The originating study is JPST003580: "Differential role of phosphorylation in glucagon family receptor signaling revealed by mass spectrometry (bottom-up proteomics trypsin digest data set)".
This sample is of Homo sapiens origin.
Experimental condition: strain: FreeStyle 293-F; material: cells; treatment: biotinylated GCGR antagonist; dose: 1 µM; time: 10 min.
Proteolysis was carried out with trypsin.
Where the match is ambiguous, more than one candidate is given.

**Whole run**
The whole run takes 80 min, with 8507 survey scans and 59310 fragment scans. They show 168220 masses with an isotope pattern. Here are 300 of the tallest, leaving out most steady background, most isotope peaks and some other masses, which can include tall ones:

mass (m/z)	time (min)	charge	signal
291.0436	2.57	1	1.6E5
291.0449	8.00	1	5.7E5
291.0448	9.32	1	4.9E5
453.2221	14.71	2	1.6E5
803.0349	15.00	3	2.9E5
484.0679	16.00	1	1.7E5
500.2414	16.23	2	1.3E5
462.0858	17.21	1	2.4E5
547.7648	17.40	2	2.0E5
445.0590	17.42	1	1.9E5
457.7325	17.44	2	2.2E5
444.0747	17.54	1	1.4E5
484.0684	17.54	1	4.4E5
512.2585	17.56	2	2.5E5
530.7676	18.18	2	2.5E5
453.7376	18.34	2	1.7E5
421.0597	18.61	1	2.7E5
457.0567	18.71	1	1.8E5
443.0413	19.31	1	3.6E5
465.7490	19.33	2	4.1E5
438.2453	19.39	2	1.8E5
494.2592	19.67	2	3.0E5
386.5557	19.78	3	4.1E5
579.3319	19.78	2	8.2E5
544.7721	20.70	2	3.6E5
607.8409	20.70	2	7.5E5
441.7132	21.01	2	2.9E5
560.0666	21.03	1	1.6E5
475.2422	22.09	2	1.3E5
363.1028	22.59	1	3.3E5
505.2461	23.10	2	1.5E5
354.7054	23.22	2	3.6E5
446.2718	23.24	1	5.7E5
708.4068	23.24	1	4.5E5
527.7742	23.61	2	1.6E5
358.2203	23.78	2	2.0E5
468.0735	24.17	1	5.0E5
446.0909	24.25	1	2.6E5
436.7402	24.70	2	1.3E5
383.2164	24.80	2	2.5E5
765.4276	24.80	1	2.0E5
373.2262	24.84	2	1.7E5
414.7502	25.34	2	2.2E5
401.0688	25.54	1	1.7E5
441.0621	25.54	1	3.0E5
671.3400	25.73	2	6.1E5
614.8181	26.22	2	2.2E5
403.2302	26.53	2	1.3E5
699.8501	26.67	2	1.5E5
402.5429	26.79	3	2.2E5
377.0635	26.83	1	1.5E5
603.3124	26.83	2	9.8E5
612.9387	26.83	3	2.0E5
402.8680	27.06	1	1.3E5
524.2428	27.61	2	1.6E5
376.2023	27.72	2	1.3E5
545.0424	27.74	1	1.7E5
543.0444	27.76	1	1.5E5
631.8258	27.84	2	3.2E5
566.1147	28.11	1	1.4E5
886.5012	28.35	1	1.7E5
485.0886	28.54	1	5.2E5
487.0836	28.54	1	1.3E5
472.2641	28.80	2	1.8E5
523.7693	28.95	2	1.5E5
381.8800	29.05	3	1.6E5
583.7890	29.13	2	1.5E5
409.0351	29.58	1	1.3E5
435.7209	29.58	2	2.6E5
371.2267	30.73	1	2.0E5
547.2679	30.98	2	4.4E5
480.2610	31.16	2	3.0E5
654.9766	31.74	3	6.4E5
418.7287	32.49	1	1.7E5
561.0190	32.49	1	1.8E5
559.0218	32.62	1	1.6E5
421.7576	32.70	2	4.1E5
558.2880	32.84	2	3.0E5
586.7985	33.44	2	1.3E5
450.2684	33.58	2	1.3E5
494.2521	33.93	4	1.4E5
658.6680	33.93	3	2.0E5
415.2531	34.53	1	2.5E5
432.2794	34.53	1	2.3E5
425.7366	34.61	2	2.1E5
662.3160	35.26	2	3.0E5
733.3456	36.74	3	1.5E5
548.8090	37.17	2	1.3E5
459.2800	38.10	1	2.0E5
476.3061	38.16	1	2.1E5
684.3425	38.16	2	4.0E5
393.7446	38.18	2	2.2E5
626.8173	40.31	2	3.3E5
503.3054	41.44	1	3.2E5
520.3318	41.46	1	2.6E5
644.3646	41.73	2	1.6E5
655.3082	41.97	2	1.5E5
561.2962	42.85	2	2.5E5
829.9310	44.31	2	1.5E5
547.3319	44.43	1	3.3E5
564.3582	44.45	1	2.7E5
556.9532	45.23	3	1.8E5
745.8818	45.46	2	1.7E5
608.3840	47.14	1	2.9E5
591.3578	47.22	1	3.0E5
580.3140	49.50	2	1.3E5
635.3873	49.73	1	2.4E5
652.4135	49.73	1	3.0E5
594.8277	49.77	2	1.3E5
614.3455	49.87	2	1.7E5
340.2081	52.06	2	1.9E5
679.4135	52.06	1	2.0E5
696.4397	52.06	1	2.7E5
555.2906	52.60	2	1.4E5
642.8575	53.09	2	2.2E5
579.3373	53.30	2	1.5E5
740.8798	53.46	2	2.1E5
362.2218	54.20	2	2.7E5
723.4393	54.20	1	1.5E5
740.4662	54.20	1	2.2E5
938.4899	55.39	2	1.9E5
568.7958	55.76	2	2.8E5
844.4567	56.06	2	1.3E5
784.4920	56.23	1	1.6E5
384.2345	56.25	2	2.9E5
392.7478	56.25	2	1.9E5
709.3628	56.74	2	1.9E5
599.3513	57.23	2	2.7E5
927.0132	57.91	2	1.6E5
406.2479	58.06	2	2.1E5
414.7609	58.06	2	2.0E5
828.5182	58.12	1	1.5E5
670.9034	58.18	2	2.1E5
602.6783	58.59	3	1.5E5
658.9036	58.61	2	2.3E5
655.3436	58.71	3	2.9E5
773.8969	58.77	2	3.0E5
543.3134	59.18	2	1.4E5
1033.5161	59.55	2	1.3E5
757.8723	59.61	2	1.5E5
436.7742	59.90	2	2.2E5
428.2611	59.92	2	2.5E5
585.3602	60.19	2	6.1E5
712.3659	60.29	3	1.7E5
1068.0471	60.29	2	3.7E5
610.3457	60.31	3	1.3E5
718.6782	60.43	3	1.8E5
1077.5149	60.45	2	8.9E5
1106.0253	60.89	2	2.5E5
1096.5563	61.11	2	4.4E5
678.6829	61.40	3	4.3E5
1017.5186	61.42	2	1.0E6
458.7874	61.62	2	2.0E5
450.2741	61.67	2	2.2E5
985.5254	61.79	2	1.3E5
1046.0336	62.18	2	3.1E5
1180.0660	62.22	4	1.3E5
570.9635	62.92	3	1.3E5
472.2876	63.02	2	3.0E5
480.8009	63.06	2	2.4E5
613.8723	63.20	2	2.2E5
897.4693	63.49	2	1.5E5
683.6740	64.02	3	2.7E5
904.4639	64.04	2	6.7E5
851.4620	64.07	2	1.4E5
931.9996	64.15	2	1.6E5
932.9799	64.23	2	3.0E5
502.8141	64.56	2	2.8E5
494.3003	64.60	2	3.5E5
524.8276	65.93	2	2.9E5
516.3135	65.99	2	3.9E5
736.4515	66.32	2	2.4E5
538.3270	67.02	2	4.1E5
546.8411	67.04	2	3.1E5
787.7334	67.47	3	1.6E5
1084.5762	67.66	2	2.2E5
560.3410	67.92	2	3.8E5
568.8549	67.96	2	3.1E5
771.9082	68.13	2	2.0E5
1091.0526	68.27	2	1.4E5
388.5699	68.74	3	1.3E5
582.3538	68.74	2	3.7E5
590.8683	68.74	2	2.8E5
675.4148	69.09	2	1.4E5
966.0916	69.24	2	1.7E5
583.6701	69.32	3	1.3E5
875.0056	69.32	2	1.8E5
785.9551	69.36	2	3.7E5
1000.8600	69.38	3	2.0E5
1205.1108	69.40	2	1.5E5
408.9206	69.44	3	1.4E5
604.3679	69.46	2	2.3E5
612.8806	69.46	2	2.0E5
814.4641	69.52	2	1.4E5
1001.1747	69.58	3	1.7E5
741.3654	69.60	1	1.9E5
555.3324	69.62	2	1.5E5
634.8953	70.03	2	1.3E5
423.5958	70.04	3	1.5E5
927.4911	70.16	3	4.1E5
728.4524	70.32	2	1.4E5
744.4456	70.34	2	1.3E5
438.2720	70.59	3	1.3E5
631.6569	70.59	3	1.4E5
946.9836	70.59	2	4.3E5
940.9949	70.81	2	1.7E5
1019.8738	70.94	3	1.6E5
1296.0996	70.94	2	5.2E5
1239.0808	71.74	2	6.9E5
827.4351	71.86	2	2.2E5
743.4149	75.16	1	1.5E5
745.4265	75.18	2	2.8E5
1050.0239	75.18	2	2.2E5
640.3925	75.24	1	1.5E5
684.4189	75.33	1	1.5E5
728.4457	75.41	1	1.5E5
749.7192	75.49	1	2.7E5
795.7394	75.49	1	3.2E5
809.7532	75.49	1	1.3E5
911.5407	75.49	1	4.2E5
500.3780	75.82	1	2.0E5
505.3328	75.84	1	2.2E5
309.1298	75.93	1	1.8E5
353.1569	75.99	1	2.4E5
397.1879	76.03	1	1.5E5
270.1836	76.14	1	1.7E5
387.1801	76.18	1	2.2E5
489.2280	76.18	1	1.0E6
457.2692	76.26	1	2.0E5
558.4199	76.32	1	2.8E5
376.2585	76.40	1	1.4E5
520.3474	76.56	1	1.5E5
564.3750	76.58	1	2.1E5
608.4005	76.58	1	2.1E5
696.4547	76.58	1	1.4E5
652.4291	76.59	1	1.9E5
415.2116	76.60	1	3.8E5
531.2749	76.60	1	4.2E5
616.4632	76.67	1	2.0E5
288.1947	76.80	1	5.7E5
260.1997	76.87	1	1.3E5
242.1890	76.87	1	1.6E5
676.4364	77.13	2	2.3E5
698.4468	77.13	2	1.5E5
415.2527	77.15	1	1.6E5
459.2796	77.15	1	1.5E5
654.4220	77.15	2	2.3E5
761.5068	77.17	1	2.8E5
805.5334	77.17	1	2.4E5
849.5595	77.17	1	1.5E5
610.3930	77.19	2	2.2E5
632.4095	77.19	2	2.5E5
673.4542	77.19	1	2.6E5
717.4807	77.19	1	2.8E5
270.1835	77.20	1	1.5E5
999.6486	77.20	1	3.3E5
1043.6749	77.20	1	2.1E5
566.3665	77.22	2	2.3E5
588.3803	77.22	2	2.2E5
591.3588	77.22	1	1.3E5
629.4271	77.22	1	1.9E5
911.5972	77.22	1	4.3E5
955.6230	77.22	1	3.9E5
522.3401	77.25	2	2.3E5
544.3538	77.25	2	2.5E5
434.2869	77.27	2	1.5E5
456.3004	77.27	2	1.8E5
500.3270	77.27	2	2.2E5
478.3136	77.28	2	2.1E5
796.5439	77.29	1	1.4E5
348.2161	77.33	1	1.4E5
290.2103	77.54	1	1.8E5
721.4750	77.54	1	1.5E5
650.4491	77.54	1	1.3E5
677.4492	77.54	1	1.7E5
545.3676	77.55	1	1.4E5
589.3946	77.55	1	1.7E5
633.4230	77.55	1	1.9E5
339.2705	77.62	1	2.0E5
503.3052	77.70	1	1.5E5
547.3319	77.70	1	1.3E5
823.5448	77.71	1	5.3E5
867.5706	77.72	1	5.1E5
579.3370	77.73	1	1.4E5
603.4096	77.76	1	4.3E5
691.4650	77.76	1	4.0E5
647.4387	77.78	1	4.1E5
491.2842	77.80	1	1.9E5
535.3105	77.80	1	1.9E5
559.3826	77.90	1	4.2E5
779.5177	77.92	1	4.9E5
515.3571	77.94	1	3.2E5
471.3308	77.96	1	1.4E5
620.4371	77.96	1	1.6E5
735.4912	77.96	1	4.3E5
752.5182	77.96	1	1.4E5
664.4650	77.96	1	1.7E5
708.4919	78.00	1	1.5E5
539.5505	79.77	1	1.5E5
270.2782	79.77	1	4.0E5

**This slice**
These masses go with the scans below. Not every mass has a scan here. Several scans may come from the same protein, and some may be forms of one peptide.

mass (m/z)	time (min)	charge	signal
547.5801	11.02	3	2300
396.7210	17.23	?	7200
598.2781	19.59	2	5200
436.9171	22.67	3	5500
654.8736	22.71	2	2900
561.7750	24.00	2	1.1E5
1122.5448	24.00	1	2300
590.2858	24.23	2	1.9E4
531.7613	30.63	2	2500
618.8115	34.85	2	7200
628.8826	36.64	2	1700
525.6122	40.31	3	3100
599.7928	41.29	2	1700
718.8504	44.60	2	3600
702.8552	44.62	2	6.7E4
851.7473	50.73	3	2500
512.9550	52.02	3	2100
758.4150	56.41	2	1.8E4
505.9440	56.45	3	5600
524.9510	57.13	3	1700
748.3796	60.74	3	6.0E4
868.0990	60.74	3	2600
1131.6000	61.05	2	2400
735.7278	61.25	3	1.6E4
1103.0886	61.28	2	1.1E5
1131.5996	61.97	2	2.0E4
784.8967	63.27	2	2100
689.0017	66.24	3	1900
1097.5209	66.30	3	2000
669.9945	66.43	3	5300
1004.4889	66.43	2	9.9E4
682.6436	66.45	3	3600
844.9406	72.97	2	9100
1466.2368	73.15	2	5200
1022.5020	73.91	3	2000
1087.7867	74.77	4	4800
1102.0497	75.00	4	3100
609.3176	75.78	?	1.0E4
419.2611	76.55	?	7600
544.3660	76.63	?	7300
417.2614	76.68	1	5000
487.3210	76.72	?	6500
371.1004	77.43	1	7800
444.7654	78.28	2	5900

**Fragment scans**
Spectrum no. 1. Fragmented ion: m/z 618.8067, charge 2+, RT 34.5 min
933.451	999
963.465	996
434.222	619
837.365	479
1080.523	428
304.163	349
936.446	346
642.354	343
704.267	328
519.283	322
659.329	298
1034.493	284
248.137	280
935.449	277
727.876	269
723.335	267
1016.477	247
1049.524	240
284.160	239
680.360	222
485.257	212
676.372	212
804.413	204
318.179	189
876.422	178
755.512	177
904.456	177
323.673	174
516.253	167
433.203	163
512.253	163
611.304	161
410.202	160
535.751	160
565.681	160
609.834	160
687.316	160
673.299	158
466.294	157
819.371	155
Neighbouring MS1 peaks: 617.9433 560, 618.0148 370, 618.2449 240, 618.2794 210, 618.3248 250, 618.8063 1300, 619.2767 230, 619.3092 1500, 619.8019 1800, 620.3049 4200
Ions assigned: 434.222 (y4+), 804.413 (y7+), 933.451 (y8+), 1080.523 (y9+), 304.163 (b2+), 433.203 (b3+)
Putative peptide: [Carbamidomethyl]-VFEELQATDK - 0.35; another sequence or form - 0.65
From: Nuclear pore complex protein Nup107 (NUP107, P57740), if the peptide is right

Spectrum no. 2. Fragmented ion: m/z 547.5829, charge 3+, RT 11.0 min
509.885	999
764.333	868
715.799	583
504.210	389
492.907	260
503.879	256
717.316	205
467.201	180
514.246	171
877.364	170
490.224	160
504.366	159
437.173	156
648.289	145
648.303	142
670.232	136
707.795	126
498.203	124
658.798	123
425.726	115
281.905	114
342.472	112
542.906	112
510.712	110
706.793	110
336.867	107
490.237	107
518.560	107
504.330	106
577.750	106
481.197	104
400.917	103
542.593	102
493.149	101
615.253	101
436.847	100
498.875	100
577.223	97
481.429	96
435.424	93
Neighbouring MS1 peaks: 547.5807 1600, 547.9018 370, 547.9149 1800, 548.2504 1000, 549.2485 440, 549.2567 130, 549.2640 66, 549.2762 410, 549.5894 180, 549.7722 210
Ions assigned: 490.224 (y5+), 648.289 (y7+), 877.364 (y9+), 615.253 (y12++), 715.799 (y14++), 764.333 (y15++), 509.885 (y15+++), 706.793 (y14-H2O++), 467.201 (int SNQH)
Putative peptide: LPSNQHSNDSAN[Deamidated]GNGK - 0.45; LPSNQHSNDSANGN[Deamidated]GK - 0.35; another sequence or form - 0.20
Positional isomers that this scan does not fully resolve.
From: Trinucleotide repeat-containing gene 6A protein (TNRC6A, Q8NDV7), if the peptide is right

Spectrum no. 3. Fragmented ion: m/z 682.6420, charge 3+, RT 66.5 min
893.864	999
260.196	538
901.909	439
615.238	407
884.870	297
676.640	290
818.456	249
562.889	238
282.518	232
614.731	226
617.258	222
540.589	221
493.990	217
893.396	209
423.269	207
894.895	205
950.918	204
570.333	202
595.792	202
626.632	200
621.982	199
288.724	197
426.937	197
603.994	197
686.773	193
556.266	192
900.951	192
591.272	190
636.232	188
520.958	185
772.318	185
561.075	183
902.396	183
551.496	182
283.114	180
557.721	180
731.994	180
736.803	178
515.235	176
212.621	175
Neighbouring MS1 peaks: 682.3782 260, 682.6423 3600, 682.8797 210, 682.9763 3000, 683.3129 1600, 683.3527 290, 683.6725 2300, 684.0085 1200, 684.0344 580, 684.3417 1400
Ions assigned: none
Putative peptide: no reliable match

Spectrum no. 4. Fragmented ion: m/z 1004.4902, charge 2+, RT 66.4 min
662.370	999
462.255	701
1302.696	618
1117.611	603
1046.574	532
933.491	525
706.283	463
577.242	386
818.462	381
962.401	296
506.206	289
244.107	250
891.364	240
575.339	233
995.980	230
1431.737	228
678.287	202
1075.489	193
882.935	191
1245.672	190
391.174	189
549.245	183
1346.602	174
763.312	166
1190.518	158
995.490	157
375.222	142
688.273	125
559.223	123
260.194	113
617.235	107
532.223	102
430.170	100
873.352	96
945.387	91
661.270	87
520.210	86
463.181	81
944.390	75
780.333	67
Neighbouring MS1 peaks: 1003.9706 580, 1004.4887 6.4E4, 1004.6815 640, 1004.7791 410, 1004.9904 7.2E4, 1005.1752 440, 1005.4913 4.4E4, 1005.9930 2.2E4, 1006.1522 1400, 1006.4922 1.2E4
Ions assigned: 260.194 (y2+), 375.222 (y3+), 462.255 (y4+), 575.339 (y5+), 662.370 (y6+), 818.462 (y8+), 933.491 (y9+), 1046.574 (y10+), 1117.611 (y11+), 1245.672 (y12+), 1302.696 (y13+), 1431.737 (y14+), 882.935 (y17++), 244.107 (b2+), 391.174 (b3+), 506.206 (b4+), 577.242 (b5+), 706.283 (b6+), 763.312 (b7+), 891.364 (b8+), 962.401 (b9+), 1075.489 (b10+), 1190.518 (b11+), 1346.602 (b13+), 559.223 (b5-H2O+), 688.273 (b6-H2O+), 873.352 (b8-H2O+), 944.390 (b9-H2O+), 945.387 (b9-NH3+), 549.245 (a5+), 678.287 (a6+), 995.490 (precursor-H2O++), 995.980 (precursor-NH3++), 463.181 (int FDAE)
Putative peptide: GWFDAEGQALDGVSISDLK - 0.99
From: Replication protein A 70 kDa DNA-binding subunit (RPA1, P27694)

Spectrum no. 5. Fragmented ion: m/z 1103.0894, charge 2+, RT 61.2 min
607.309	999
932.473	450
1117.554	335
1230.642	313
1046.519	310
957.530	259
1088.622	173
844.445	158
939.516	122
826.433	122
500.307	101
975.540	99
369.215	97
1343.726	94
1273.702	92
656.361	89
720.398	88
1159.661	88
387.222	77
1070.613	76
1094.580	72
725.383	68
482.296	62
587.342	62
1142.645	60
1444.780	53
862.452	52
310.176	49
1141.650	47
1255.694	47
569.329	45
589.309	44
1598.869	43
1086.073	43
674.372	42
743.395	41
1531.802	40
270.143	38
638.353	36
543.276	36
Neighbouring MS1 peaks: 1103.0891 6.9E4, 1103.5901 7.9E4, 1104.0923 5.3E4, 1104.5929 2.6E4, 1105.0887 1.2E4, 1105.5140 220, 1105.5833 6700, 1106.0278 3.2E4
Ions assigned: 310.176 (y2+), 607.309 (y5+), 720.398 (y6+), 932.473 (y8+), 1046.519 (y9+), 1117.554 (y10+), 1230.642 (y11+), 1343.726 (y12+), 1444.780 (y13+), 1531.802 (y14+), 387.222 (b4+), 500.307 (b5+), 587.342 (b6+), 674.372 (b7+), 862.452 (b9+), 975.540 (b10+), 1088.622 (b11+), 1159.661 (b12+), 1273.702 (b13+), 1598.869 (b16+), 270.143 (b3-H2O+), 369.215 (b4-H2O+), 482.296 (b5-H2O+), 569.329 (b6-H2O+), 656.361 (b7-H2O+), 743.395 (b8-H2O+), 844.445 (b9-H2O+), 957.530 (b10-H2O+), 1070.613 (b11-H2O+), 1141.650 (b12-H2O+), 1255.694 (b13-H2O+), 1094.580 (precursor-NH3++), 1142.645 (b12-H2O+ 13C)
Putative peptide: SLSVLSSSTIIANPDIPEAYK - 0.99
From: Replication protein A 70 kDa DNA-binding subunit (RPA1, P27694)

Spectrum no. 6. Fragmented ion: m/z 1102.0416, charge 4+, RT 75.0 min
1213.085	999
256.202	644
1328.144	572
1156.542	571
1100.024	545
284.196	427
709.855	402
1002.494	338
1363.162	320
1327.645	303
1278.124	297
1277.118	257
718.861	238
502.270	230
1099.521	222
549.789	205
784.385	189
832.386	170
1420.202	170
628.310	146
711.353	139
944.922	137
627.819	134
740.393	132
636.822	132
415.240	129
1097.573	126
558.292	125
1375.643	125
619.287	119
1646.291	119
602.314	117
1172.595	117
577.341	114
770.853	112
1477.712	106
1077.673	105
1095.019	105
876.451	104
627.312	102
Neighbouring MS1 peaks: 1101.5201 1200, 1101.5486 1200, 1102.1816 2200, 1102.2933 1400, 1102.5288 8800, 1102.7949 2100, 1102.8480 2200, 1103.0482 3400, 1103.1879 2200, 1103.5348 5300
Ions assigned: 944.922 (y15++), 1099.521 (y18++), 1156.542 (y19++), 1213.085 (y20++), 1277.118 (y21++), 1327.645 (y22++), 1363.162 (y23++), 284.196 (b2+), 415.240 (b3+), 502.270 (b4+), 1002.494 (b9+), 1097.573 (b10-H2O+), 256.202 (a2+), 1100.024 (y18++ 13C), 1328.144 (y22++ 13C)
Putative peptide: [Carbamidomethyl]-LLMSDGLNTLSSFMLATQLNPLVEEEQLSSNC[Carbamidomethyl]VC[Carbamidomethyl]QIHR - 0.35; another sequence or form - 0.65
From: Replication protein A 70 kDa DNA-binding subunit (RPA1, P27694), if the peptide is right

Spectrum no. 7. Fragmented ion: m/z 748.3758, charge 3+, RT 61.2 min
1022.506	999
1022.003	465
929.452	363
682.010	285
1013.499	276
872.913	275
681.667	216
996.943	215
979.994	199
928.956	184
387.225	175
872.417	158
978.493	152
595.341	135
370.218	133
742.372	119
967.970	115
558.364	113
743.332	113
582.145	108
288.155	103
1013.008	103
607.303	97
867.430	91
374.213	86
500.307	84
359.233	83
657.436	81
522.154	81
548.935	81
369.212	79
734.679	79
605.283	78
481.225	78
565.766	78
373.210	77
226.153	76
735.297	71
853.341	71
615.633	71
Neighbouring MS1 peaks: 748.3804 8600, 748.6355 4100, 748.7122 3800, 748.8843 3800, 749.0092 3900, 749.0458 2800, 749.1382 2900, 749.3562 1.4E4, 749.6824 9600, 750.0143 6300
Ions assigned: 607.303 (y5+), 872.417 (y16++), 928.956 (y17++), 978.493 (y18++), 1022.003 (y19++), 681.667 (y19+++), 288.155 (b3+), 387.225 (b4+), 500.307 (b5+), 1013.008 (y19-H2O++), 1013.499 (y19-NH3++), 369.212 (b4-H2O+), 359.233 (a4+), 742.372 (precursor-H2O+++), 872.913 (y16++ 13C), 929.452 (y17++ 13C), 1022.506 (y19++ 13C)
Putative peptide: SLSVLSSSTIIANPDIPEAYK with a calcium ion in place of two protons (+37.947 Da); the site is not settled - 0.40; another sequence or form - 0.60
From: Replication protein A 70 kDa DNA-binding subunit (RPA1, P27694), if the peptide is right

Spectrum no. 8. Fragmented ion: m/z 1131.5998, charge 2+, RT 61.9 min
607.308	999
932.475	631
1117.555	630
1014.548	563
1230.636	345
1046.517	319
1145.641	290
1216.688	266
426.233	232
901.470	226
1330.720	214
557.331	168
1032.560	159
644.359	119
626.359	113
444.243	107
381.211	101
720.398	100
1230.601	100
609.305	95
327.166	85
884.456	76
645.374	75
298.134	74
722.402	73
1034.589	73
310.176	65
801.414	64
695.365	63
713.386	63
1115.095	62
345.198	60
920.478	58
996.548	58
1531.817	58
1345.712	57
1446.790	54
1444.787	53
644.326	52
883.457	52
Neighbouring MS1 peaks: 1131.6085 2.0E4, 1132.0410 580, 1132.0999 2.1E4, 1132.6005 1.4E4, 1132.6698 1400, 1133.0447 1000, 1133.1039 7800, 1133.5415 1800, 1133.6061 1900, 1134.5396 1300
Compared with scan 5, this peptide measures about 57.02 Da heavier. Recurring here: scan 5's y5+, y6+, y8+, y9+, y10+, y11+, y13+ and y14+. Moved by the same mass: that scan's b4+ to 444.243, b5+ to 557.331, b6+ to 644.359, b10+ to 1032.560, b11+ to 1145.641.
Ions assigned: 310.176 (y2+), 381.211 (y3+), 607.308 (y5+), 720.398 (y6+), 932.475 (y8+), 1046.517 (y9+), 1117.555 (y10+), 1230.636 (y11+), 1444.787 (y13+), 1531.817 (y14+), 444.243 (b4+), 557.331 (b5+), 644.359 (b6+), 1032.560 (b10+), 1145.641 (b11+), 1216.688 (b12+), 1330.720 (b13+), 801.414 (y15-NH3++), 327.166 (b3-H2O+), 426.233 (b4-H2O+), 626.359 (b6-H2O+), 713.386 (b7-H2O+), 901.470 (b9-H2O+), 1014.548 (b10-H2O+)
Putative peptide: [Carbamidomethyl]-SLSVLSSSTIIANPDIPEAYK - 0.65; another sequence or form - 0.35
From: Replication protein A 70 kDa DNA-binding subunit (RPA1, P27694), if the peptide is right

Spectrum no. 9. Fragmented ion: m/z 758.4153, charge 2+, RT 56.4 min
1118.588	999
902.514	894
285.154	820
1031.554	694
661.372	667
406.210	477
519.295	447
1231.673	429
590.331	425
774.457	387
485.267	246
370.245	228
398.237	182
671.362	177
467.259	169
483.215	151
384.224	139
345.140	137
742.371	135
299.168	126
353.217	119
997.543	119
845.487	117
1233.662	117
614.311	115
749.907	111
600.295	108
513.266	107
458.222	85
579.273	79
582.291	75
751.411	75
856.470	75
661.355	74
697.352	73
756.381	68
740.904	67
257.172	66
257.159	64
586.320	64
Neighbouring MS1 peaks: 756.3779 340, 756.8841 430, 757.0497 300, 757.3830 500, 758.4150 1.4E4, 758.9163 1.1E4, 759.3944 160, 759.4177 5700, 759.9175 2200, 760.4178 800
Ions assigned: 406.210 (y3+), 519.295 (y4+), 590.331 (y5+), 661.372 (y6+), 774.457 (y7+), 845.487 (y8+), 902.514 (y9+), 1031.554 (y10+), 1118.588 (y11+), 1231.673 (y12+), 285.154 (b3+), 398.237 (b4+), 485.267 (b5+), 614.311 (b6+), 742.371 (b8+), 997.543 (b11+), 671.362 (y13-H2O++), 467.259 (b5-H2O+), 257.159 (a3+), 370.245 (a4+), 586.320 (a6+), 749.907 (precursor-NH3++), 345.140 (int SEGA), 458.222 (int QLSE)
Putative peptide: VGQLSEGAIAAIMQK - 0.99
From: Replication protein A 70 kDa DNA-binding subunit (RPA1, P27694)

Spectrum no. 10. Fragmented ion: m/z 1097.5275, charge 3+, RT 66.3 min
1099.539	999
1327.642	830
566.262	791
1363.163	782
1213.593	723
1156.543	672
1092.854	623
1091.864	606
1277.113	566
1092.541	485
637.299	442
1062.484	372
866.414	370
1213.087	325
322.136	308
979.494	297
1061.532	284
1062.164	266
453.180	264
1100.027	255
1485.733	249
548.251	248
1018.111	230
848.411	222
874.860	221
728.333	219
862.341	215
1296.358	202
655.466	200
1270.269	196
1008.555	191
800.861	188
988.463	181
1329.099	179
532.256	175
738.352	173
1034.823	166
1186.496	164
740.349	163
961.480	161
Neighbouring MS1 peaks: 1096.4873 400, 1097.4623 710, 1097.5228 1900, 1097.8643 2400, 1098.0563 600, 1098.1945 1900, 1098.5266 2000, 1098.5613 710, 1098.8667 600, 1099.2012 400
Ions assigned: 1156.543 (y19++), 1213.087 (y20++), 1277.113 (y21++), 1327.642 (y22++), 1363.163 (y23++), 322.136 (b3+), 453.180 (b4+), 566.262 (b5+), 637.299 (b6+), 738.352 (b7+), 866.414 (b8+), 979.494 (b9+), 548.251 (b5-H2O+), 961.480 (b9-H2O+), 1091.864 (precursor-NH3+++), 1213.593 (y20++ 13C)
Putative peptide: SSFMLATQLNPLVEEEQLSSNC[Carbamidomethyl]VC[Carbamidomethyl]QIHR - 0.90
From: Replication protein A 70 kDa DNA-binding subunit (RPA1, P27694)

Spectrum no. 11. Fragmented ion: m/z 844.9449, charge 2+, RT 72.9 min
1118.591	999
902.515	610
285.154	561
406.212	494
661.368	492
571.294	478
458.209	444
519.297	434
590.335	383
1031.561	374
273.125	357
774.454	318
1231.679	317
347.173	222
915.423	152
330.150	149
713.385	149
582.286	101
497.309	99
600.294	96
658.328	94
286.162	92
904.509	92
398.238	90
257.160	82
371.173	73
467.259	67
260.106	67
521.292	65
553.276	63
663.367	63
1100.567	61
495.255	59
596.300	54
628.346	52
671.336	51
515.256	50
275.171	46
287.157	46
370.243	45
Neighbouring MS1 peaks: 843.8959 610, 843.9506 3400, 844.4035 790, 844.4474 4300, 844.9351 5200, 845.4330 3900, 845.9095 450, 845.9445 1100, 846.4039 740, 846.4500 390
Relative to scan 9, the neutral mass is about 173.06 Da heavier. Shared peaks include that scan's y4+, y5+, y6+, y7+, y9+, y10+, y11+ and y12+. Shifted by that mass: that scan's b3+ to 458.209 (b4+ here), b4+ to 571.294 (b5+ here), b5+ to 658.328 (b6+ here), b8+ to 915.423 (b9+ here).
Ions assigned: 275.171 (y2+), 406.212 (y3+), 519.297 (y4+), 590.335 (y5+), 661.368 (y6+), 774.454 (y7+), 902.515 (y9+), 1031.561 (y10+), 1118.591 (y11+), 1231.679 (y12+), 273.125 (b2+), 330.150 (b3+), 458.209 (b4+), 571.294 (b5+), 658.328 (b6+), 915.423 (b9+), 257.160 (y2-H2O+), 1100.567 (y11-H2O+), 553.276 (b5-H2O+), 260.106 (int MQ), 285.154 (int VGQ), 398.238 (int VGQL)
Putative peptide: [Acetyl]-MVGQLSEGAIAAIMQK - 0.99
From: Replication protein A 70 kDa DNA-binding subunit (RPA1, P27694)

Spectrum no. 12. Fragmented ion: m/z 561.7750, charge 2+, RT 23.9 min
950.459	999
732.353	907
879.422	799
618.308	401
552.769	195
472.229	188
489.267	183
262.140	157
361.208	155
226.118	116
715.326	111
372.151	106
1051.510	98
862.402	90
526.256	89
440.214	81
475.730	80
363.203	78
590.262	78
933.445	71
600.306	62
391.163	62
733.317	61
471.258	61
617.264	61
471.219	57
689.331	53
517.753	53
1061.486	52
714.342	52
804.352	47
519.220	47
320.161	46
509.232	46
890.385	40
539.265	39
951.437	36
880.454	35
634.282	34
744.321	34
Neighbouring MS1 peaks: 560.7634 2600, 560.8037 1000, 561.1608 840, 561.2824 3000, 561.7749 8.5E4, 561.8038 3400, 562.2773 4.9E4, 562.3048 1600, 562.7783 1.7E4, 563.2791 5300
Ions assigned: 262.140 (y2+), 361.208 (y3+), 489.267 (y4+), 618.308 (y5+), 732.353 (y6+), 879.422 (y7+), 440.214 (y7++), 950.459 (y8+), 475.730 (y8++), 1051.510 (y9+), 526.256 (y9++), 634.282 (b6+), 471.258 (y4-H2O+), 714.342 (y6-H2O+), 715.326 (y6-NH3+), 862.402 (y7-NH3+), 226.118 (b3-H2O+), 552.769 (precursor-H2O++), 320.161 (int TAF), 372.151 (int NEQ), 391.163 (int FNE), 471.219 (int NEQV), 519.220 (int FNEQ)
Putative peptide: ATAFNEQVDK - 0.99
From: Replication protein A 70 kDa DNA-binding subunit (RPA1, P27694)

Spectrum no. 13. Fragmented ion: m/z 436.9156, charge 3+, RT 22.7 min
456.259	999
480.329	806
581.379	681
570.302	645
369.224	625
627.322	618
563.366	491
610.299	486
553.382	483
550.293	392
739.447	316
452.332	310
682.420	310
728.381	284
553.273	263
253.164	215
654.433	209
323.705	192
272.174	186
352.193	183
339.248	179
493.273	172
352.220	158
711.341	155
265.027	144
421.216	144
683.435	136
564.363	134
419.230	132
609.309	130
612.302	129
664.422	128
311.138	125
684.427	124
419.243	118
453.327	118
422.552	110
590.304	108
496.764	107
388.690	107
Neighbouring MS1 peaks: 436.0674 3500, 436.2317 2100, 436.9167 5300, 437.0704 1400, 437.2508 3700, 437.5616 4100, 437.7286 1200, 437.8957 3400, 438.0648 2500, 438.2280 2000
Ions assigned: 272.174 (y2+), 369.224 (y3+), 456.259 (y4+), 570.302 (y5+), 627.322 (y6+), 728.381 (y7+), 480.329 (b4+), 581.379 (b5+), 682.420 (b6+), 739.447 (b7+), 352.193 (y3-NH3+), 553.273 (y5-NH3+), 609.309 (y6-H2O+), 610.299 (y6-NH3+), 711.341 (y7-NH3+), 253.164 (b2-NH3+), 563.366 (b5-H2O+), 664.422 (b6-H2O+), 339.248 (a3+), 553.382 (a5+), 654.433 (a6+)
Putative peptide: IRPITTGNSPPR - 0.99
From: Replication protein A 70 kDa DNA-binding subunit (RPA1, P27694)

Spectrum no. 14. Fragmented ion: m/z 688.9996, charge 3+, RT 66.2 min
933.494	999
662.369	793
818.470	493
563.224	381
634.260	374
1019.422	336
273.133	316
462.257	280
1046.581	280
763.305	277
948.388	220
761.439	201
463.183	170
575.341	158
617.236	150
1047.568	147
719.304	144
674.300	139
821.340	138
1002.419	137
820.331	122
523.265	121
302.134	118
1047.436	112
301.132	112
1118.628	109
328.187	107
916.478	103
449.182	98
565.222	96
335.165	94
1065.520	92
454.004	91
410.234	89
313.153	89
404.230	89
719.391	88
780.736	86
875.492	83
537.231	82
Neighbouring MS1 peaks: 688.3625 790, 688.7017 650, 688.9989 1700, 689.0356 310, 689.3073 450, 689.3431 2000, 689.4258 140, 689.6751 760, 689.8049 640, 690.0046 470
Compared with scan 4, this peptide measures about 57.01 Da heavier. The peaks in common include that scan's y4+, y5+, y6+, y8+, y9+ and y10+. Shifted by that mass: that scan's b4+ to 563.224, b5+ to 634.260, b6+ to 763.305, b7+ to 820.331, b8+ to 948.388.
Ions assigned: 462.257 (y4+), 575.341 (y5+), 662.369 (y6+), 761.439 (y7+), 818.470 (y8+), 933.494 (y9+), 1046.581 (y10+), 301.132 (b2+), 563.224 (b4+), 634.260 (b5+), 763.305 (b6+), 820.331 (b7+), 948.388 (b8+), 1019.422 (b9+), 916.478 (y9-NH3+), 273.133 (a2+), 449.182 (int WFD), 463.183 (int FDAE)
Putative peptide: [Carbamidomethyl]-GWFDAEGQALDGVSISDLK - 0.75; another sequence or form - 0.25
From: Replication protein A 70 kDa DNA-binding subunit (RPA1, P27694), if the peptide is right

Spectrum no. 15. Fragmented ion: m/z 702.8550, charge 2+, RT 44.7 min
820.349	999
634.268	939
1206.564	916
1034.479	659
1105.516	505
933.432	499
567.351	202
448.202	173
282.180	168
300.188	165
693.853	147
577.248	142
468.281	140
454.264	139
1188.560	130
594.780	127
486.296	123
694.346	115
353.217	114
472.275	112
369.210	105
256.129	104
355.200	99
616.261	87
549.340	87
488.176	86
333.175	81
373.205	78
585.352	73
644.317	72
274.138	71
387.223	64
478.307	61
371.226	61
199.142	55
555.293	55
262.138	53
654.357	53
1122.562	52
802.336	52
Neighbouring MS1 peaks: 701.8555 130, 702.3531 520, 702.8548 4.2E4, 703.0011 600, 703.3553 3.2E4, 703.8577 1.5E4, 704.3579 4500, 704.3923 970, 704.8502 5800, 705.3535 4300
Ions assigned: 262.138 (y2+), 333.175 (y3+), 448.202 (y4+), 577.248 (y5+), 634.268 (y6+), 820.349 (y7+), 933.432 (y8+), 1034.479 (y9+), 1105.516 (y10+), 1206.564 (y11+), 199.142 (b2+), 300.188 (b3+), 371.226 (b4+), 472.275 (b5+), 585.352 (b6+), 616.261 (y6-H2O+), 802.336 (y7-H2O+), 1188.560 (y11-H2O+), 594.780 (y11-H2O++), 644.317 (y12-H2O++), 282.180 (b3-H2O+), 353.217 (b4-H2O+), 454.264 (b5-H2O+), 567.351 (b6-H2O+), 693.853 (precursor-H2O++), 694.346 (precursor-NH3++), 256.129 (int TAT-H2O), 274.138 (int TAT), 373.205 (int VTAT), 387.223 (int TATL), 488.176 (int WGED)
Putative peptide: VVTATLWGEDADK - 0.99
From: Replication protein A 70 kDa DNA-binding subunit (RPA1, P27694)

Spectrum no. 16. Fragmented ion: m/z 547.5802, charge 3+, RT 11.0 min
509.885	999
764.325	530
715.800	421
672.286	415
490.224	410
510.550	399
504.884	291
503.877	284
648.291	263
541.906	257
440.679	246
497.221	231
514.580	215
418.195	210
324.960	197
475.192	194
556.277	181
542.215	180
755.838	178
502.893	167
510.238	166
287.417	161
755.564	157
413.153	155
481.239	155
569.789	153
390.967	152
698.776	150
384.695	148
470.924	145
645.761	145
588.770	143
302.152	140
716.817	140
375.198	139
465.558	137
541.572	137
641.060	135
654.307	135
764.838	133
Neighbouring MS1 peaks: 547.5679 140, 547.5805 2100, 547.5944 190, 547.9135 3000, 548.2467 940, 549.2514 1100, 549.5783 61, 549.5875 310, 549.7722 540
Ions assigned: 375.198 (y4+), 490.224 (y5+), 648.291 (y7+), 672.286 (y13++), 715.800 (y14++), 764.325 (y15++), 509.885 (y15+++), 497.221 (b9++), 541.572 (precursor-H2O+++), 541.906 (precursor-NH3+++)
Putative peptide: LPSNQHSNDSAN[Deamidated]GNGK - 0.85; another sequence or form - 0.15
From: Trinucleotide repeat-containing gene 6A protein (TNRC6A, Q8NDV7)

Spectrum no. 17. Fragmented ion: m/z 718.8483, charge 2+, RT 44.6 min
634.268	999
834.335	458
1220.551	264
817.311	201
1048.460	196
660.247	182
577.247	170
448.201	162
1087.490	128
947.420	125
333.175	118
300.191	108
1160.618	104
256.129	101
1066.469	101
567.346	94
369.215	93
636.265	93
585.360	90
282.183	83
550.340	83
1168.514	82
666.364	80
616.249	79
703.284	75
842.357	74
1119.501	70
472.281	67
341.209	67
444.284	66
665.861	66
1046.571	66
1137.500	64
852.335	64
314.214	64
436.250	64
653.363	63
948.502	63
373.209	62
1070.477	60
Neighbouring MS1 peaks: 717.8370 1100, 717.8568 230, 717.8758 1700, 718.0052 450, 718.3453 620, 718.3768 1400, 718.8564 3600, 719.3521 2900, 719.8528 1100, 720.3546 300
Compared with scan 15, the neutral mass is about 31.99 Da heavier. The peaks in common include scan 15's b3+, b5+, b6+, y3+, y4+, y5+ and y6+. Moved by the same mass: scan 15's y7+ to 852.335, y9+ to 1066.469, y10+ to 1137.500.
Ions assigned: 333.175 (y3+), 448.201 (y4+), 577.247 (y5+), 634.268 (y6+), 852.335 (y7+), 1066.469 (y9+), 1137.500 (y10+), 300.191 (b3+), 472.281 (b5+), 585.360 (b6+), 616.249 (y6-H2O+), 834.335 (y7-H2O+), 947.420 (y8-H2O+), 1048.460 (y9-H2O+), 1119.501 (y10-H2O+), 1220.551 (y11-H2O+), 282.183 (b3-H2O+), 567.346 (b6-H2O+), 444.284 (a5+), 373.209 (int VTAT)
Putative peptide: VVTATLW[Dioxidation]GEDADK - 0.90
From: Replication protein A 70 kDa DNA-binding subunit (RPA1, P27694)

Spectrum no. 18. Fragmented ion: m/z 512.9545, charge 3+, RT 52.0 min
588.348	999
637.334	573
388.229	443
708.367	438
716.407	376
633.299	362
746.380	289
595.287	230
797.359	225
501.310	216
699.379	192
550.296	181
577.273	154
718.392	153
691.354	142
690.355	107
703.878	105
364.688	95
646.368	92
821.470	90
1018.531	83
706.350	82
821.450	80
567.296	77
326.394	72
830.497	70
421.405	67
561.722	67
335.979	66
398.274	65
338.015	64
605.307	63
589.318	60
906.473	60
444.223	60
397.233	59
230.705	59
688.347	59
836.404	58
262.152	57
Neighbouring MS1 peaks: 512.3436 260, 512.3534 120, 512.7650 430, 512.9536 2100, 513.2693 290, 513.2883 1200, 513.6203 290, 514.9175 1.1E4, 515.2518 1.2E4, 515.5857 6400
Ions assigned: 388.229 (y3+), 501.310 (y4+), 588.348 (y5+), 716.407 (y6+), 595.287 (b5+), 708.367 (b6+), 821.450 (b7+), 699.379 (y6-NH3+), 646.368 (y11-NH3++), 703.878 (y12-NH3++), 577.273 (b5-H2O+), 690.355 (b6-H2O+), 691.354 (b6-NH3+), 1018.531 (b9-H2O+)
Putative peptide: IDQHTLLQSIVNR - 0.99
From: Trinucleotide repeat-containing gene 6A protein (TNRC6A, Q8NDV7)

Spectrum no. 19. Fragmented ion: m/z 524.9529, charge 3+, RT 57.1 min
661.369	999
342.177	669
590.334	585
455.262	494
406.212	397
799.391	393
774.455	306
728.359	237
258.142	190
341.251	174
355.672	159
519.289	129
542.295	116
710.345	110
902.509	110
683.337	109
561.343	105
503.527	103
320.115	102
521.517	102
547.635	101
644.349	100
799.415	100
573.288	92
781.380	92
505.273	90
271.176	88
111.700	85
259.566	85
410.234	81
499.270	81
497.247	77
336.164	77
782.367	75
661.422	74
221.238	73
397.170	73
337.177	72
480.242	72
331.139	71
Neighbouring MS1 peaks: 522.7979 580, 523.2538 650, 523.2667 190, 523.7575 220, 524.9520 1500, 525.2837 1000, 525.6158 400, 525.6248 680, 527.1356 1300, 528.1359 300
Relative to scan 9, the neutral mass is about 57.02 Da heavier. Shared peaks include that scan's y3+, y5+, y6+, y7+ and y9+. Moved by the same mass: that scan's b3+ to 342.177, b4+ to 455.262, b5+ to 542.295, b8+ to 799.391.
Ions assigned: 406.212 (y3+), 590.334 (y5+), 661.369 (y6+), 774.455 (y7+), 902.509 (y9+), 342.177 (b3+), 455.262 (b4+), 542.295 (b5+), 728.359 (b7+), 799.391 (b8+), 258.142 (y2-NH3+), 644.349 (y6-NH3+), 710.345 (b7-H2O+), 781.380 (b8-H2O+), 782.367 (b8-NH3+)
Putative peptide: [Carbamidomethyl]-VGQLSEGAIAAIMQK - 0.75; another sequence or form - 0.25
From: Replication protein A 70 kDa DNA-binding subunit (RPA1, P27694), if the peptide is right

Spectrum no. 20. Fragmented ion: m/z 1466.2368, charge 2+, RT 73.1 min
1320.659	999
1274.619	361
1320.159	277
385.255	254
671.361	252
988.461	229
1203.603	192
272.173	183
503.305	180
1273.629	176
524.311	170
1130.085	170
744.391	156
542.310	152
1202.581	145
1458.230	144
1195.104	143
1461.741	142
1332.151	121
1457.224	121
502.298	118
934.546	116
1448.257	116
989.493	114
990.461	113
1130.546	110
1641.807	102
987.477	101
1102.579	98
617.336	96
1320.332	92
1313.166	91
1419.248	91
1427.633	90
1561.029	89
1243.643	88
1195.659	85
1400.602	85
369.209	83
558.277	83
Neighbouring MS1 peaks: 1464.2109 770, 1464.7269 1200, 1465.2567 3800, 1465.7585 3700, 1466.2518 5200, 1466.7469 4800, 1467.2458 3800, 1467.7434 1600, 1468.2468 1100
Ions assigned: 272.173 (y2+), 385.255 (y3+), 988.461 (y8+), 1202.581 (y10+), 1273.629 (y11+), 744.391 (b7+), 1130.546 (b10+), 1243.643 (b11+), 1641.807 (b15-NH3+), 1457.224 (precursor-H2O++)
Putative peptide: VMVDSLVEQEIQTSVATLDETEELPR - 0.90
From: Nuclear pore complex protein Nup107 (NUP107, P57740)

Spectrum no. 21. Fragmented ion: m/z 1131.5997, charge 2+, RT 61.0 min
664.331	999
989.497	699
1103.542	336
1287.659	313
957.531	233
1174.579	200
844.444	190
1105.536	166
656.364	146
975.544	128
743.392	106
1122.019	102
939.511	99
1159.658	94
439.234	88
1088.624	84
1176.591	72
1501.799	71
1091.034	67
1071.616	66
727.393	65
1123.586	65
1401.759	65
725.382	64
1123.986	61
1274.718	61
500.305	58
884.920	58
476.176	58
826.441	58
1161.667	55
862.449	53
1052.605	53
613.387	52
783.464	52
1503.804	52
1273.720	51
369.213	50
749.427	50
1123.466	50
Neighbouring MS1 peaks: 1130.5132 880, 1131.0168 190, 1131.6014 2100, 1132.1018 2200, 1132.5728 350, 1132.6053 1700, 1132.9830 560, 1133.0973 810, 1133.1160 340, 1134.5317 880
Ions assigned: 664.331 (y5+), 989.497 (y8+), 1103.542 (y9+), 1174.579 (y10+), 1287.659 (y11+), 1501.799 (y13+), 500.305 (b5+), 862.449 (b9+), 975.544 (b10+), 1088.624 (b11+), 1159.658 (b12+), 1273.720 (b13+), 369.213 (b4-H2O+), 656.364 (b7-H2O+), 743.392 (b8-H2O+), 844.444 (b9-H2O+), 957.531 (b10-H2O+), 1274.718 (b13+ 13C)
Putative peptide: SLSVLSSSTIIANPDIPE[Carbamidomethyl]AYK - 0.35; another sequence or form - 0.65
From: Replication protein A 70 kDa DNA-binding subunit (RPA1, P27694), if the peptide is right

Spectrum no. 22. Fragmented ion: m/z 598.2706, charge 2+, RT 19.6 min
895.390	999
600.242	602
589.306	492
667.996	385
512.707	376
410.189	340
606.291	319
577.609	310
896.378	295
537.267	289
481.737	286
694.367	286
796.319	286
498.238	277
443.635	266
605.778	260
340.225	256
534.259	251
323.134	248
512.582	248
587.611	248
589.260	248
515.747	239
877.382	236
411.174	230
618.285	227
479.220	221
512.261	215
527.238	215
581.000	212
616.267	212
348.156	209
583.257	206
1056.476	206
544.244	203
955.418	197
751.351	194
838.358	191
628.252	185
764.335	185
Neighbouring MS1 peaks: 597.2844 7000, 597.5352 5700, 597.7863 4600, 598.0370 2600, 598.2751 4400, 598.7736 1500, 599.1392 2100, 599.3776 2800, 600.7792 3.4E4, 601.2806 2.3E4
Ions assigned: 479.220 (y3+), 838.358 (y7+), 895.390 (y8+), 616.267 (b8+), 348.156 (y2-NH3+), 764.335 (y6-NH3+), 411.174 (y7-NH3++), 877.382 (y8-H2O+), 589.260 (precursor-H2O++)
Putative peptide: SGGVGGSNTNW[Dioxidation]K - 0.35; another sequence or form - 0.65
From: Replication protein A 70 kDa DNA-binding subunit (RPA1, P27694), if the peptide is right

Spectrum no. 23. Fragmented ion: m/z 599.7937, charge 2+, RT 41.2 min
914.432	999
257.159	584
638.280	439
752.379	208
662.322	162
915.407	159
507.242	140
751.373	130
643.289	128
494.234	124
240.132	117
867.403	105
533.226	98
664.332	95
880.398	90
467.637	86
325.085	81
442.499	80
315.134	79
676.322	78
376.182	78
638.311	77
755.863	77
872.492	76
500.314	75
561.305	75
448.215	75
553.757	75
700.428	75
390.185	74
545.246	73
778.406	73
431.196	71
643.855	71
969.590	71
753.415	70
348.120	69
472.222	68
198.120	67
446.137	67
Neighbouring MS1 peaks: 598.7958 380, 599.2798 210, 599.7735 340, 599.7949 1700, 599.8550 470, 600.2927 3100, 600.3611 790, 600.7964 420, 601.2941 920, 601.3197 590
Ions assigned: 507.242 (y5+), 638.280 (y6+), 751.373 (y7+), 376.182 (y7++), 914.432 (y8+), 448.215 (b3+), 561.305 (b4+), 431.196 (b3-NH3+), 257.159 (a2+), 348.120 (int MDT)
Putative peptide: [Carbamidomethyl]-NIYLMDTSGK - 0.35; another sequence or form - 0.65
From: Replication protein A 70 kDa DNA-binding subunit (RPA1, P27694), if the peptide is right

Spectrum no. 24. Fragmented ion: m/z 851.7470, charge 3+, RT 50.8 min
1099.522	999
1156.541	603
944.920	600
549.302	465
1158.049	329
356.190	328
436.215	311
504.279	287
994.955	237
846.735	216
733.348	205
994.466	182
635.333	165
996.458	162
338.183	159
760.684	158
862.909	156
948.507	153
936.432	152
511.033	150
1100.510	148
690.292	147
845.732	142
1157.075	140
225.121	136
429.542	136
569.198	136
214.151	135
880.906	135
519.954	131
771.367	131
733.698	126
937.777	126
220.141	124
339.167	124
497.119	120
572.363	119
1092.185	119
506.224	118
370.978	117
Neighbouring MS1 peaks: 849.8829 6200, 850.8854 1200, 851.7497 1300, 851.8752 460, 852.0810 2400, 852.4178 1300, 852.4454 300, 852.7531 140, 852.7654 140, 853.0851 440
Ions assigned: 944.920 (y15++), 1099.522 (y18++), 733.348 (y18+++), 1156.541 (y19++), 771.367 (y19+++), 356.190 (b3+), 225.121 (b2-NH3+), 338.183 (b3-H2O+), 339.167 (b3-NH3+), 436.215 (b4-NH3+), 549.302 (b5-NH3+), 845.732 (precursor-H2O+++)
Putative peptide: QLNPLVEEEQLSSNC[Carbamidomethyl]VC[Carbamidomethyl]QIHR - 0.60; another sequence or form - 0.40
From: Replication protein A 70 kDa DNA-binding subunit (RPA1, P27694), if the peptide is right

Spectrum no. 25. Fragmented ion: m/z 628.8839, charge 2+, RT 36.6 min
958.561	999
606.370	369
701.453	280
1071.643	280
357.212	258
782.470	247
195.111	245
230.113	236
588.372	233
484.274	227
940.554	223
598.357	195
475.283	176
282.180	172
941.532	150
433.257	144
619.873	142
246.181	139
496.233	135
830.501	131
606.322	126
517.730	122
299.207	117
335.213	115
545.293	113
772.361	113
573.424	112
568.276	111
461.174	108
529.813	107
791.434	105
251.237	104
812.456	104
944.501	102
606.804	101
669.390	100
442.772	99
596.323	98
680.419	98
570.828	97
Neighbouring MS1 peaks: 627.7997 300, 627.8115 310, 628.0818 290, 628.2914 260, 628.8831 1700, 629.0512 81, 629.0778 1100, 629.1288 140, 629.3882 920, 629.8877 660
Ions assigned: 475.283 (y4+), 588.372 (y5+), 958.561 (y9+), 299.207 (b3+), 598.357 (b6+), 669.390 (b7+), 782.470 (b8+), 940.554 (y9-H2O+), 941.532 (y9-NH3+), 570.828 (y11-NH3++), 282.180 (b3-NH3+), 619.873 (precursor-H2O++)
Putative peptide: VKALEGALKEAK - 0.90
From: Kinesin heavy chain isoform 5A (KIF5A, Q12840)

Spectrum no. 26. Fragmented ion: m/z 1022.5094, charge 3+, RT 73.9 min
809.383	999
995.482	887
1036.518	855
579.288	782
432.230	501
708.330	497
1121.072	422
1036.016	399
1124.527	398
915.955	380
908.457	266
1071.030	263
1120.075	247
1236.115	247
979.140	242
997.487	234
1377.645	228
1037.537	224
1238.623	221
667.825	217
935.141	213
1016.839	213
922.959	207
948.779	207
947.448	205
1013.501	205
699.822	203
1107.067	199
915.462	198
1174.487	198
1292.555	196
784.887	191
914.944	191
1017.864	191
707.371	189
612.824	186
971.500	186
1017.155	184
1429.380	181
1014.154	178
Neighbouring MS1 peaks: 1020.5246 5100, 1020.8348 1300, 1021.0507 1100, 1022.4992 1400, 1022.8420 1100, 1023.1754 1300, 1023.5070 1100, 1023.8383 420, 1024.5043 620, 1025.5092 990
Ions assigned: 579.288 (y4+), 708.330 (y5+), 809.383 (y6+), 908.457 (y7+), 995.482 (y8+), 1124.527 (y9+), 667.825 (b12++), 784.887 (b14++), 914.944 (b16++), 971.500 (b17++), 1036.016 (b18++), 947.448 (b8-H2O+), 1071.030 (b19-NH3++), 1120.075 (b20-H2O++), 1016.839 (precursor-NH3+++), 1036.518 (b18++ 13C)
Putative peptide: TC[Carbamidomethyl]HLPQDLAVAQYALFLESVTEFEQR - 0.90
From: Nuclear pore complex protein Nup107 (NUP107, P57740)

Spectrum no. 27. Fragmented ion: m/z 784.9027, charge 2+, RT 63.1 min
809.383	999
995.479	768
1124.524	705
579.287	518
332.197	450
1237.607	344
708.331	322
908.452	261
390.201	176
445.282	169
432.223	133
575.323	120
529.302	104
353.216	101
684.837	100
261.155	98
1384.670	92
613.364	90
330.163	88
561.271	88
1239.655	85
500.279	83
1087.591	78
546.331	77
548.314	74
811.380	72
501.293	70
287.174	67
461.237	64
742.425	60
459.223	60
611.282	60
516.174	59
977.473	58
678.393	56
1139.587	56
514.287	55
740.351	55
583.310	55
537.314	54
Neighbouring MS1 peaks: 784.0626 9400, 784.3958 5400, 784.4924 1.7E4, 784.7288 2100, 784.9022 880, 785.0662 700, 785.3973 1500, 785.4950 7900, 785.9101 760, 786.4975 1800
Against scan 26, this peptide measures about 1496.72 Da lighter. The peaks in common include that scan's y4+, y5+, y6+, y7+, y8+ and y9+.
Ions assigned: 432.223 (y3+), 579.287 (y4+), 708.331 (y5+), 809.383 (y6+), 908.452 (y7+), 995.479 (y8+), 1124.524 (y9+), 1237.607 (y10+), 1384.670 (y11+), 332.197 (b3+), 445.282 (b4+), 977.473 (y8-H2O+), 390.201 (int FLE)
Putative peptide: ALFLESVTEFEQR - 0.99
From: Nuclear pore complex protein Nup107 (NUP107, P57740)

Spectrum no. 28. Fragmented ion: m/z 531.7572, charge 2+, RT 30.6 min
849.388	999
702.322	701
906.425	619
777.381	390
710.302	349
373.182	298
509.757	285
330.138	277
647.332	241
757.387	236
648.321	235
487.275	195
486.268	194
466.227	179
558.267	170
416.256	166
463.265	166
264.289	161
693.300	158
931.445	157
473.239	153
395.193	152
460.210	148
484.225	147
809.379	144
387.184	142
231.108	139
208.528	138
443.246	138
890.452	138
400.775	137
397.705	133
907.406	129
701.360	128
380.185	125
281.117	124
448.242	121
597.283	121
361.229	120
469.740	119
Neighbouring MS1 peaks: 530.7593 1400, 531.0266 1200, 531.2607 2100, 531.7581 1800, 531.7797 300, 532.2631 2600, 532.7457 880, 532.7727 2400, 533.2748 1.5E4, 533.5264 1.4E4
Ions assigned: 466.227 (y4+), 710.302 (y6+), 809.379 (y7+), 906.425 (y8+), 597.283 (b5+)
Putative peptide: [Carbamidomethyl]-VPVDEFDGK - 0.90
From: ATP-dependent RNA helicase DDX1 (DDX1, Q92499)

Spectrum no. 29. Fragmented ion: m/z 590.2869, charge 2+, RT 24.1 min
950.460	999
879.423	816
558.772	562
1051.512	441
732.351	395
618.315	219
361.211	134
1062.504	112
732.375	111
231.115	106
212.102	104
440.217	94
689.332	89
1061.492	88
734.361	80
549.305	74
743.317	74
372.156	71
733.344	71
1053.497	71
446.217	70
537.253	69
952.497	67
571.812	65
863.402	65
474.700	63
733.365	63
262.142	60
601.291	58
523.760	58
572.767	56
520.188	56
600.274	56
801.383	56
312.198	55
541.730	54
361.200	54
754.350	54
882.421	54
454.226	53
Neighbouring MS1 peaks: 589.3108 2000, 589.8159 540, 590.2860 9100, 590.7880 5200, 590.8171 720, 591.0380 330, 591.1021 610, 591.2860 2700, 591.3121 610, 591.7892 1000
Compared with scan 12, the neutral mass is about 57.02 Da heavier. Recurring here: scan 12's y2+, y3+, y5+, y6+, y7+, y7++, y8+ and y9+.
Ions assigned: 262.142 (y2+), 361.211 (y3+), 618.315 (y5+), 732.351 (y6+), 879.423 (y7+), 440.217 (y7++), 950.460 (y8+), 1051.512 (y9+), 601.291 (y5-NH3+), 212.102 (b2-H2O+), 372.156 (int NEQ)
Putative peptide: [Carbamidomethyl]-ATAFNEQVDK - 0.85; another sequence or form - 0.15
From: Replication protein A 70 kDa DNA-binding subunit (RPA1, P27694)

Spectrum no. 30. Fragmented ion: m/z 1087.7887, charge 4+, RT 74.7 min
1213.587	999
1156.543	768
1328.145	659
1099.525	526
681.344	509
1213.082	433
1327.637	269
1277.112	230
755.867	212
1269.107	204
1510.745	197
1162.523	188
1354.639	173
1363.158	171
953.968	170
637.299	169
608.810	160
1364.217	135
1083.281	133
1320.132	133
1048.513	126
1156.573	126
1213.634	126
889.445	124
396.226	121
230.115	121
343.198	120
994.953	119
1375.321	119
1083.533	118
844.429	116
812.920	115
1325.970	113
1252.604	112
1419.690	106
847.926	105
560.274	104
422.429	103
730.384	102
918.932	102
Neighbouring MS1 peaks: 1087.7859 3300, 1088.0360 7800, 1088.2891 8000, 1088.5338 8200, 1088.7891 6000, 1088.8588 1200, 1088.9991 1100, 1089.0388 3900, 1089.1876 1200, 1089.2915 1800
Relative to scan 10, this peptide measures about 1057.57 Da heavier. Shared peaks include scan 10's y19++, y20++, y21++, y22++ and y23++. Shifted by that mass: scan 10's b4+ to 1510.745 (b14+ here).
Ions assigned: 1099.525 (y18++), 1156.543 (y19++), 1213.082 (y20++), 1277.112 (y21++), 1327.637 (y22++), 1363.158 (y23++), 1419.690 (y24++), 560.274 (b5+), 730.384 (b7+), 844.429 (b8+), 1510.745 (b14+), 1354.639 (y23-NH3++), 1083.281 (precursor-H2O++++), 1083.533 (precursor-NH3++++), 343.198 (int TQL), 1213.587 (y20++ 13C), 1328.145 (y22++ 13C)
Putative peptide: LLMSDGLNTLSSFMLATQLNPLVEEEQLSSNC[Carbamidomethyl]VC[Carbamidomethyl]QIHR - 0.90
From: Replication protein A 70 kDa DNA-binding subunit (RPA1, P27694)

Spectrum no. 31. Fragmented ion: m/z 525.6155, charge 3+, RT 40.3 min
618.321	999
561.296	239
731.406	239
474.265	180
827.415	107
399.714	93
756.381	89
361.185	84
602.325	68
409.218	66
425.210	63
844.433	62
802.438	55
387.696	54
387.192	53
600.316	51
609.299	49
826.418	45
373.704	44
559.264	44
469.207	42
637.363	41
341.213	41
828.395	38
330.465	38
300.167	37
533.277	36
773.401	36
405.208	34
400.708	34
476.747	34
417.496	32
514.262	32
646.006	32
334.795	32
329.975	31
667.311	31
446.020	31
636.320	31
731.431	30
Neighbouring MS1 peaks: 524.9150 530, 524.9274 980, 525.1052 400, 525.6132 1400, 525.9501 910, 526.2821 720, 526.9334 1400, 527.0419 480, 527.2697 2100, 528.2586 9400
Ions assigned: 361.185 (y3+), 474.265 (y4+), 561.296 (y5+), 618.321 (y6+), 731.406 (y7+), 802.438 (y8+), 773.401 (b7+), 844.433 (b8+), 600.316 (y6-H2O+), 609.299 (b6-NH3+), 756.381 (b7-NH3+), 826.418 (b8-H2O+), 827.415 (b8-NH3+)
Putative peptide: QNKPTGFALGSIEGR - 0.90
From: mRNA export factor RAE1 (RAE1, P78406)

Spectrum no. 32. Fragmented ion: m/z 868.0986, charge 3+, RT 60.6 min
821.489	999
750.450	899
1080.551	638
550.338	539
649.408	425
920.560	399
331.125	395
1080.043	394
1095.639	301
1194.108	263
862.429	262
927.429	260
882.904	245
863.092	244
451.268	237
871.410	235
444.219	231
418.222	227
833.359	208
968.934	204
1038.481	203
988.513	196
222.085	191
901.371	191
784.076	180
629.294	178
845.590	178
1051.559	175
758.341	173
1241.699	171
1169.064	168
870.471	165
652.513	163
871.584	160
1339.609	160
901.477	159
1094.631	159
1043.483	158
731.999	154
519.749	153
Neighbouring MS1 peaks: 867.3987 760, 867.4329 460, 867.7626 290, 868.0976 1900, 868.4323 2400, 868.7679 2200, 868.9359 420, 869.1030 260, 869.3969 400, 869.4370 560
Ions assigned: 451.268 (y3+), 550.338 (y4+), 649.408 (y5+), 750.450 (y6+), 821.489 (y7+), 920.560 (y8+), 1094.631 (y10+), 1241.699 (y11+), 901.477 (y15++), 1080.043 (y19++), 331.125 (b3+), 629.294 (b6+), 833.359 (b15-NH3++), 882.904 (b16-NH3++), 968.934 (b18-NH3++), 862.429 (precursor-NH3+++), 1080.551 (y19++ 13C)
Putative peptide: SENLGQGDKPD[Carbamidomethyl]YFSSVATVVYLR - 0.50; SENLGQGDK[Carbamidomethyl]PDYFSSVATVVYLR - 0.15; SENLGQGD[Carbamidomethyl]KPDYFSSVATVVYLR - 0.10; another sequence or form - 0.25
Positional isomers that this scan does not fully resolve.
From: Replication protein A 70 kDa DNA-binding subunit (RPA1, P27694), if the peptide is right

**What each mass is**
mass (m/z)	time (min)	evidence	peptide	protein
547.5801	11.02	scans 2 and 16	LPSNQHSNDSAN[Deamidated]GNGK	TNRC6A
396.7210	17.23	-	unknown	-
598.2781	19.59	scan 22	SGGVGGSNTNW[Dioxidation]K (only a guess)	RPA1, if the peptide is right
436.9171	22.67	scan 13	IRPITTGNSPPR	RPA1
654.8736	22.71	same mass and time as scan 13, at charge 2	IRPITTGNSPPR	RPA1
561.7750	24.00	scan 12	ATAFNEQVDK	RPA1
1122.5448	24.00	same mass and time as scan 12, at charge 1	ATAFNEQVDK	RPA1
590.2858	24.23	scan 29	[Carbamidomethyl]-ATAFNEQVDK	RPA1
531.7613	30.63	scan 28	[Carbamidomethyl]-VPVDEFDGK	DDX1
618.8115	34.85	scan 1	[Carbamidomethyl]-VFEELQATDK (only a guess)	NUP107, if the peptide is right
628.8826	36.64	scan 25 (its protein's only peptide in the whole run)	VKALEGALKEAK	KIF5A (rests on one peptide)
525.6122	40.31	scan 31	QNKPTGFALGSIEGR	RAE1
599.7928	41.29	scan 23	[Carbamidomethyl]-NIYLMDTSGK (only a guess)	RPA1, if the peptide is right
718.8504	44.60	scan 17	VVTATLW[Dioxidation]GEDADK	RPA1
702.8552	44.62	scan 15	VVTATLWGEDADK	RPA1
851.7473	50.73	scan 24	QLNPLVEEEQLSSNC[Carbamidomethyl]VC[Carbamidomethyl]QIHR (uncertain)	RPA1, if the peptide is right
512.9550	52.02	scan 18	IDQHTLLQSIVNR	TNRC6A
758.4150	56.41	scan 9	VGQLSEGAIAAIMQK	RPA1
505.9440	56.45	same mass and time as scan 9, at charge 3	VGQLSEGAIAAIMQK	RPA1
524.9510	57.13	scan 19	[Carbamidomethyl]-VGQLSEGAIAAIMQK (uncertain)	RPA1, if the peptide is right
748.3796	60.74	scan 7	SLSVLSSSTIIANPDIPEAYK + a calcium ion in place of two protons (+37.947 Da) (site open) (only a guess)	RPA1, if the peptide is right
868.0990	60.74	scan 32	SENLGQGDKPD[Carbamidomethyl]YFSSVATVVYLR (only a guess)	RPA1, if the peptide is right
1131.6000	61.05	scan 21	SLSVLSSSTIIANPDIPE[Carbamidomethyl]AYK (only a guess)	RPA1, if the peptide is right
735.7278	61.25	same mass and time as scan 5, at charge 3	SLSVLSSSTIIANPDIPEAYK	RPA1
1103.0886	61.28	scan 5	SLSVLSSSTIIANPDIPEAYK	RPA1
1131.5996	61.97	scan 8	[Carbamidomethyl]-SLSVLSSSTIIANPDIPEAYK (uncertain)	RPA1, if the peptide is right
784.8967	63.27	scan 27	ALFLESVTEFEQR	NUP107
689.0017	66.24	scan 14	[Carbamidomethyl]-GWFDAEGQALDGVSISDLK (uncertain)	RPA1, if the peptide is right
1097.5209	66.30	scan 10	SSFMLATQLNPLVEEEQLSSNC[Carbamidomethyl]VC[Carbamidomethyl]QIHR	RPA1
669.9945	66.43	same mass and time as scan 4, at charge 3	GWFDAEGQALDGVSISDLK	RPA1
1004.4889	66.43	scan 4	GWFDAEGQALDGVSISDLK	RPA1
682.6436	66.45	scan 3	unknown	-
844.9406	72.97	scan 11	[Acetyl]-MVGQLSEGAIAAIMQK	RPA1
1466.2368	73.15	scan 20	VMVDSLVEQEIQTSVATLDETEELPR	NUP107
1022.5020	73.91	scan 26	TC[Carbamidomethyl]HLPQDLAVAQYALFLESVTEFEQR	NUP107
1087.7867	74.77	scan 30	LLMSDGLNTLSSFMLATQLNPLVEEEQLSSNC[Carbamidomethyl]VC[Carbamidomethyl]QIHR	RPA1
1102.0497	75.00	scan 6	[Carbamidomethyl]-LLMSDGLNTLSSFMLATQLNPLVEEEQLSSNC[Carbamidomethyl]VC[Carbamidomethyl]QIHR (only a guess)	RPA1, if the peptide is right
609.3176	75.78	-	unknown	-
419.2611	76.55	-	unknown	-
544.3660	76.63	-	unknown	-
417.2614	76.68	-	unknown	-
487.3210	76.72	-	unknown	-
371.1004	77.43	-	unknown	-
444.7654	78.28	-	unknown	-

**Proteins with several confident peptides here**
- Scans 4, 5, 9, 10, 11, 12, 13, 15, 17, 29 and 30: 9 peptides of Replication protein A 70 kDa DNA-binding subunit (RPA1, P27694). These scans cover residues 1-16, 30-41, 44-81, 235-244, 355-367, 390-410 and 413-431 of its 616 residues. Scans 6, 7, 8, 14, 19, 21, 22, 23, 24 and 32 may belong here too.
- Scans 16 and 18: 2 peptides of Trinucleotide repeat-containing gene 6A protein (TNRC6A, Q8NDV7). These scans cover residues 620-635 and 698-710 of its 1962 residues. Scan 2 may belong here too.
- Scans 20, 26 and 27: 3 peptides of Nuclear pore complex protein Nup107 (NUP107, P57740). These scans cover residues 455-480 and 593-618 of its 925 residues. Scan 1 may belong here too.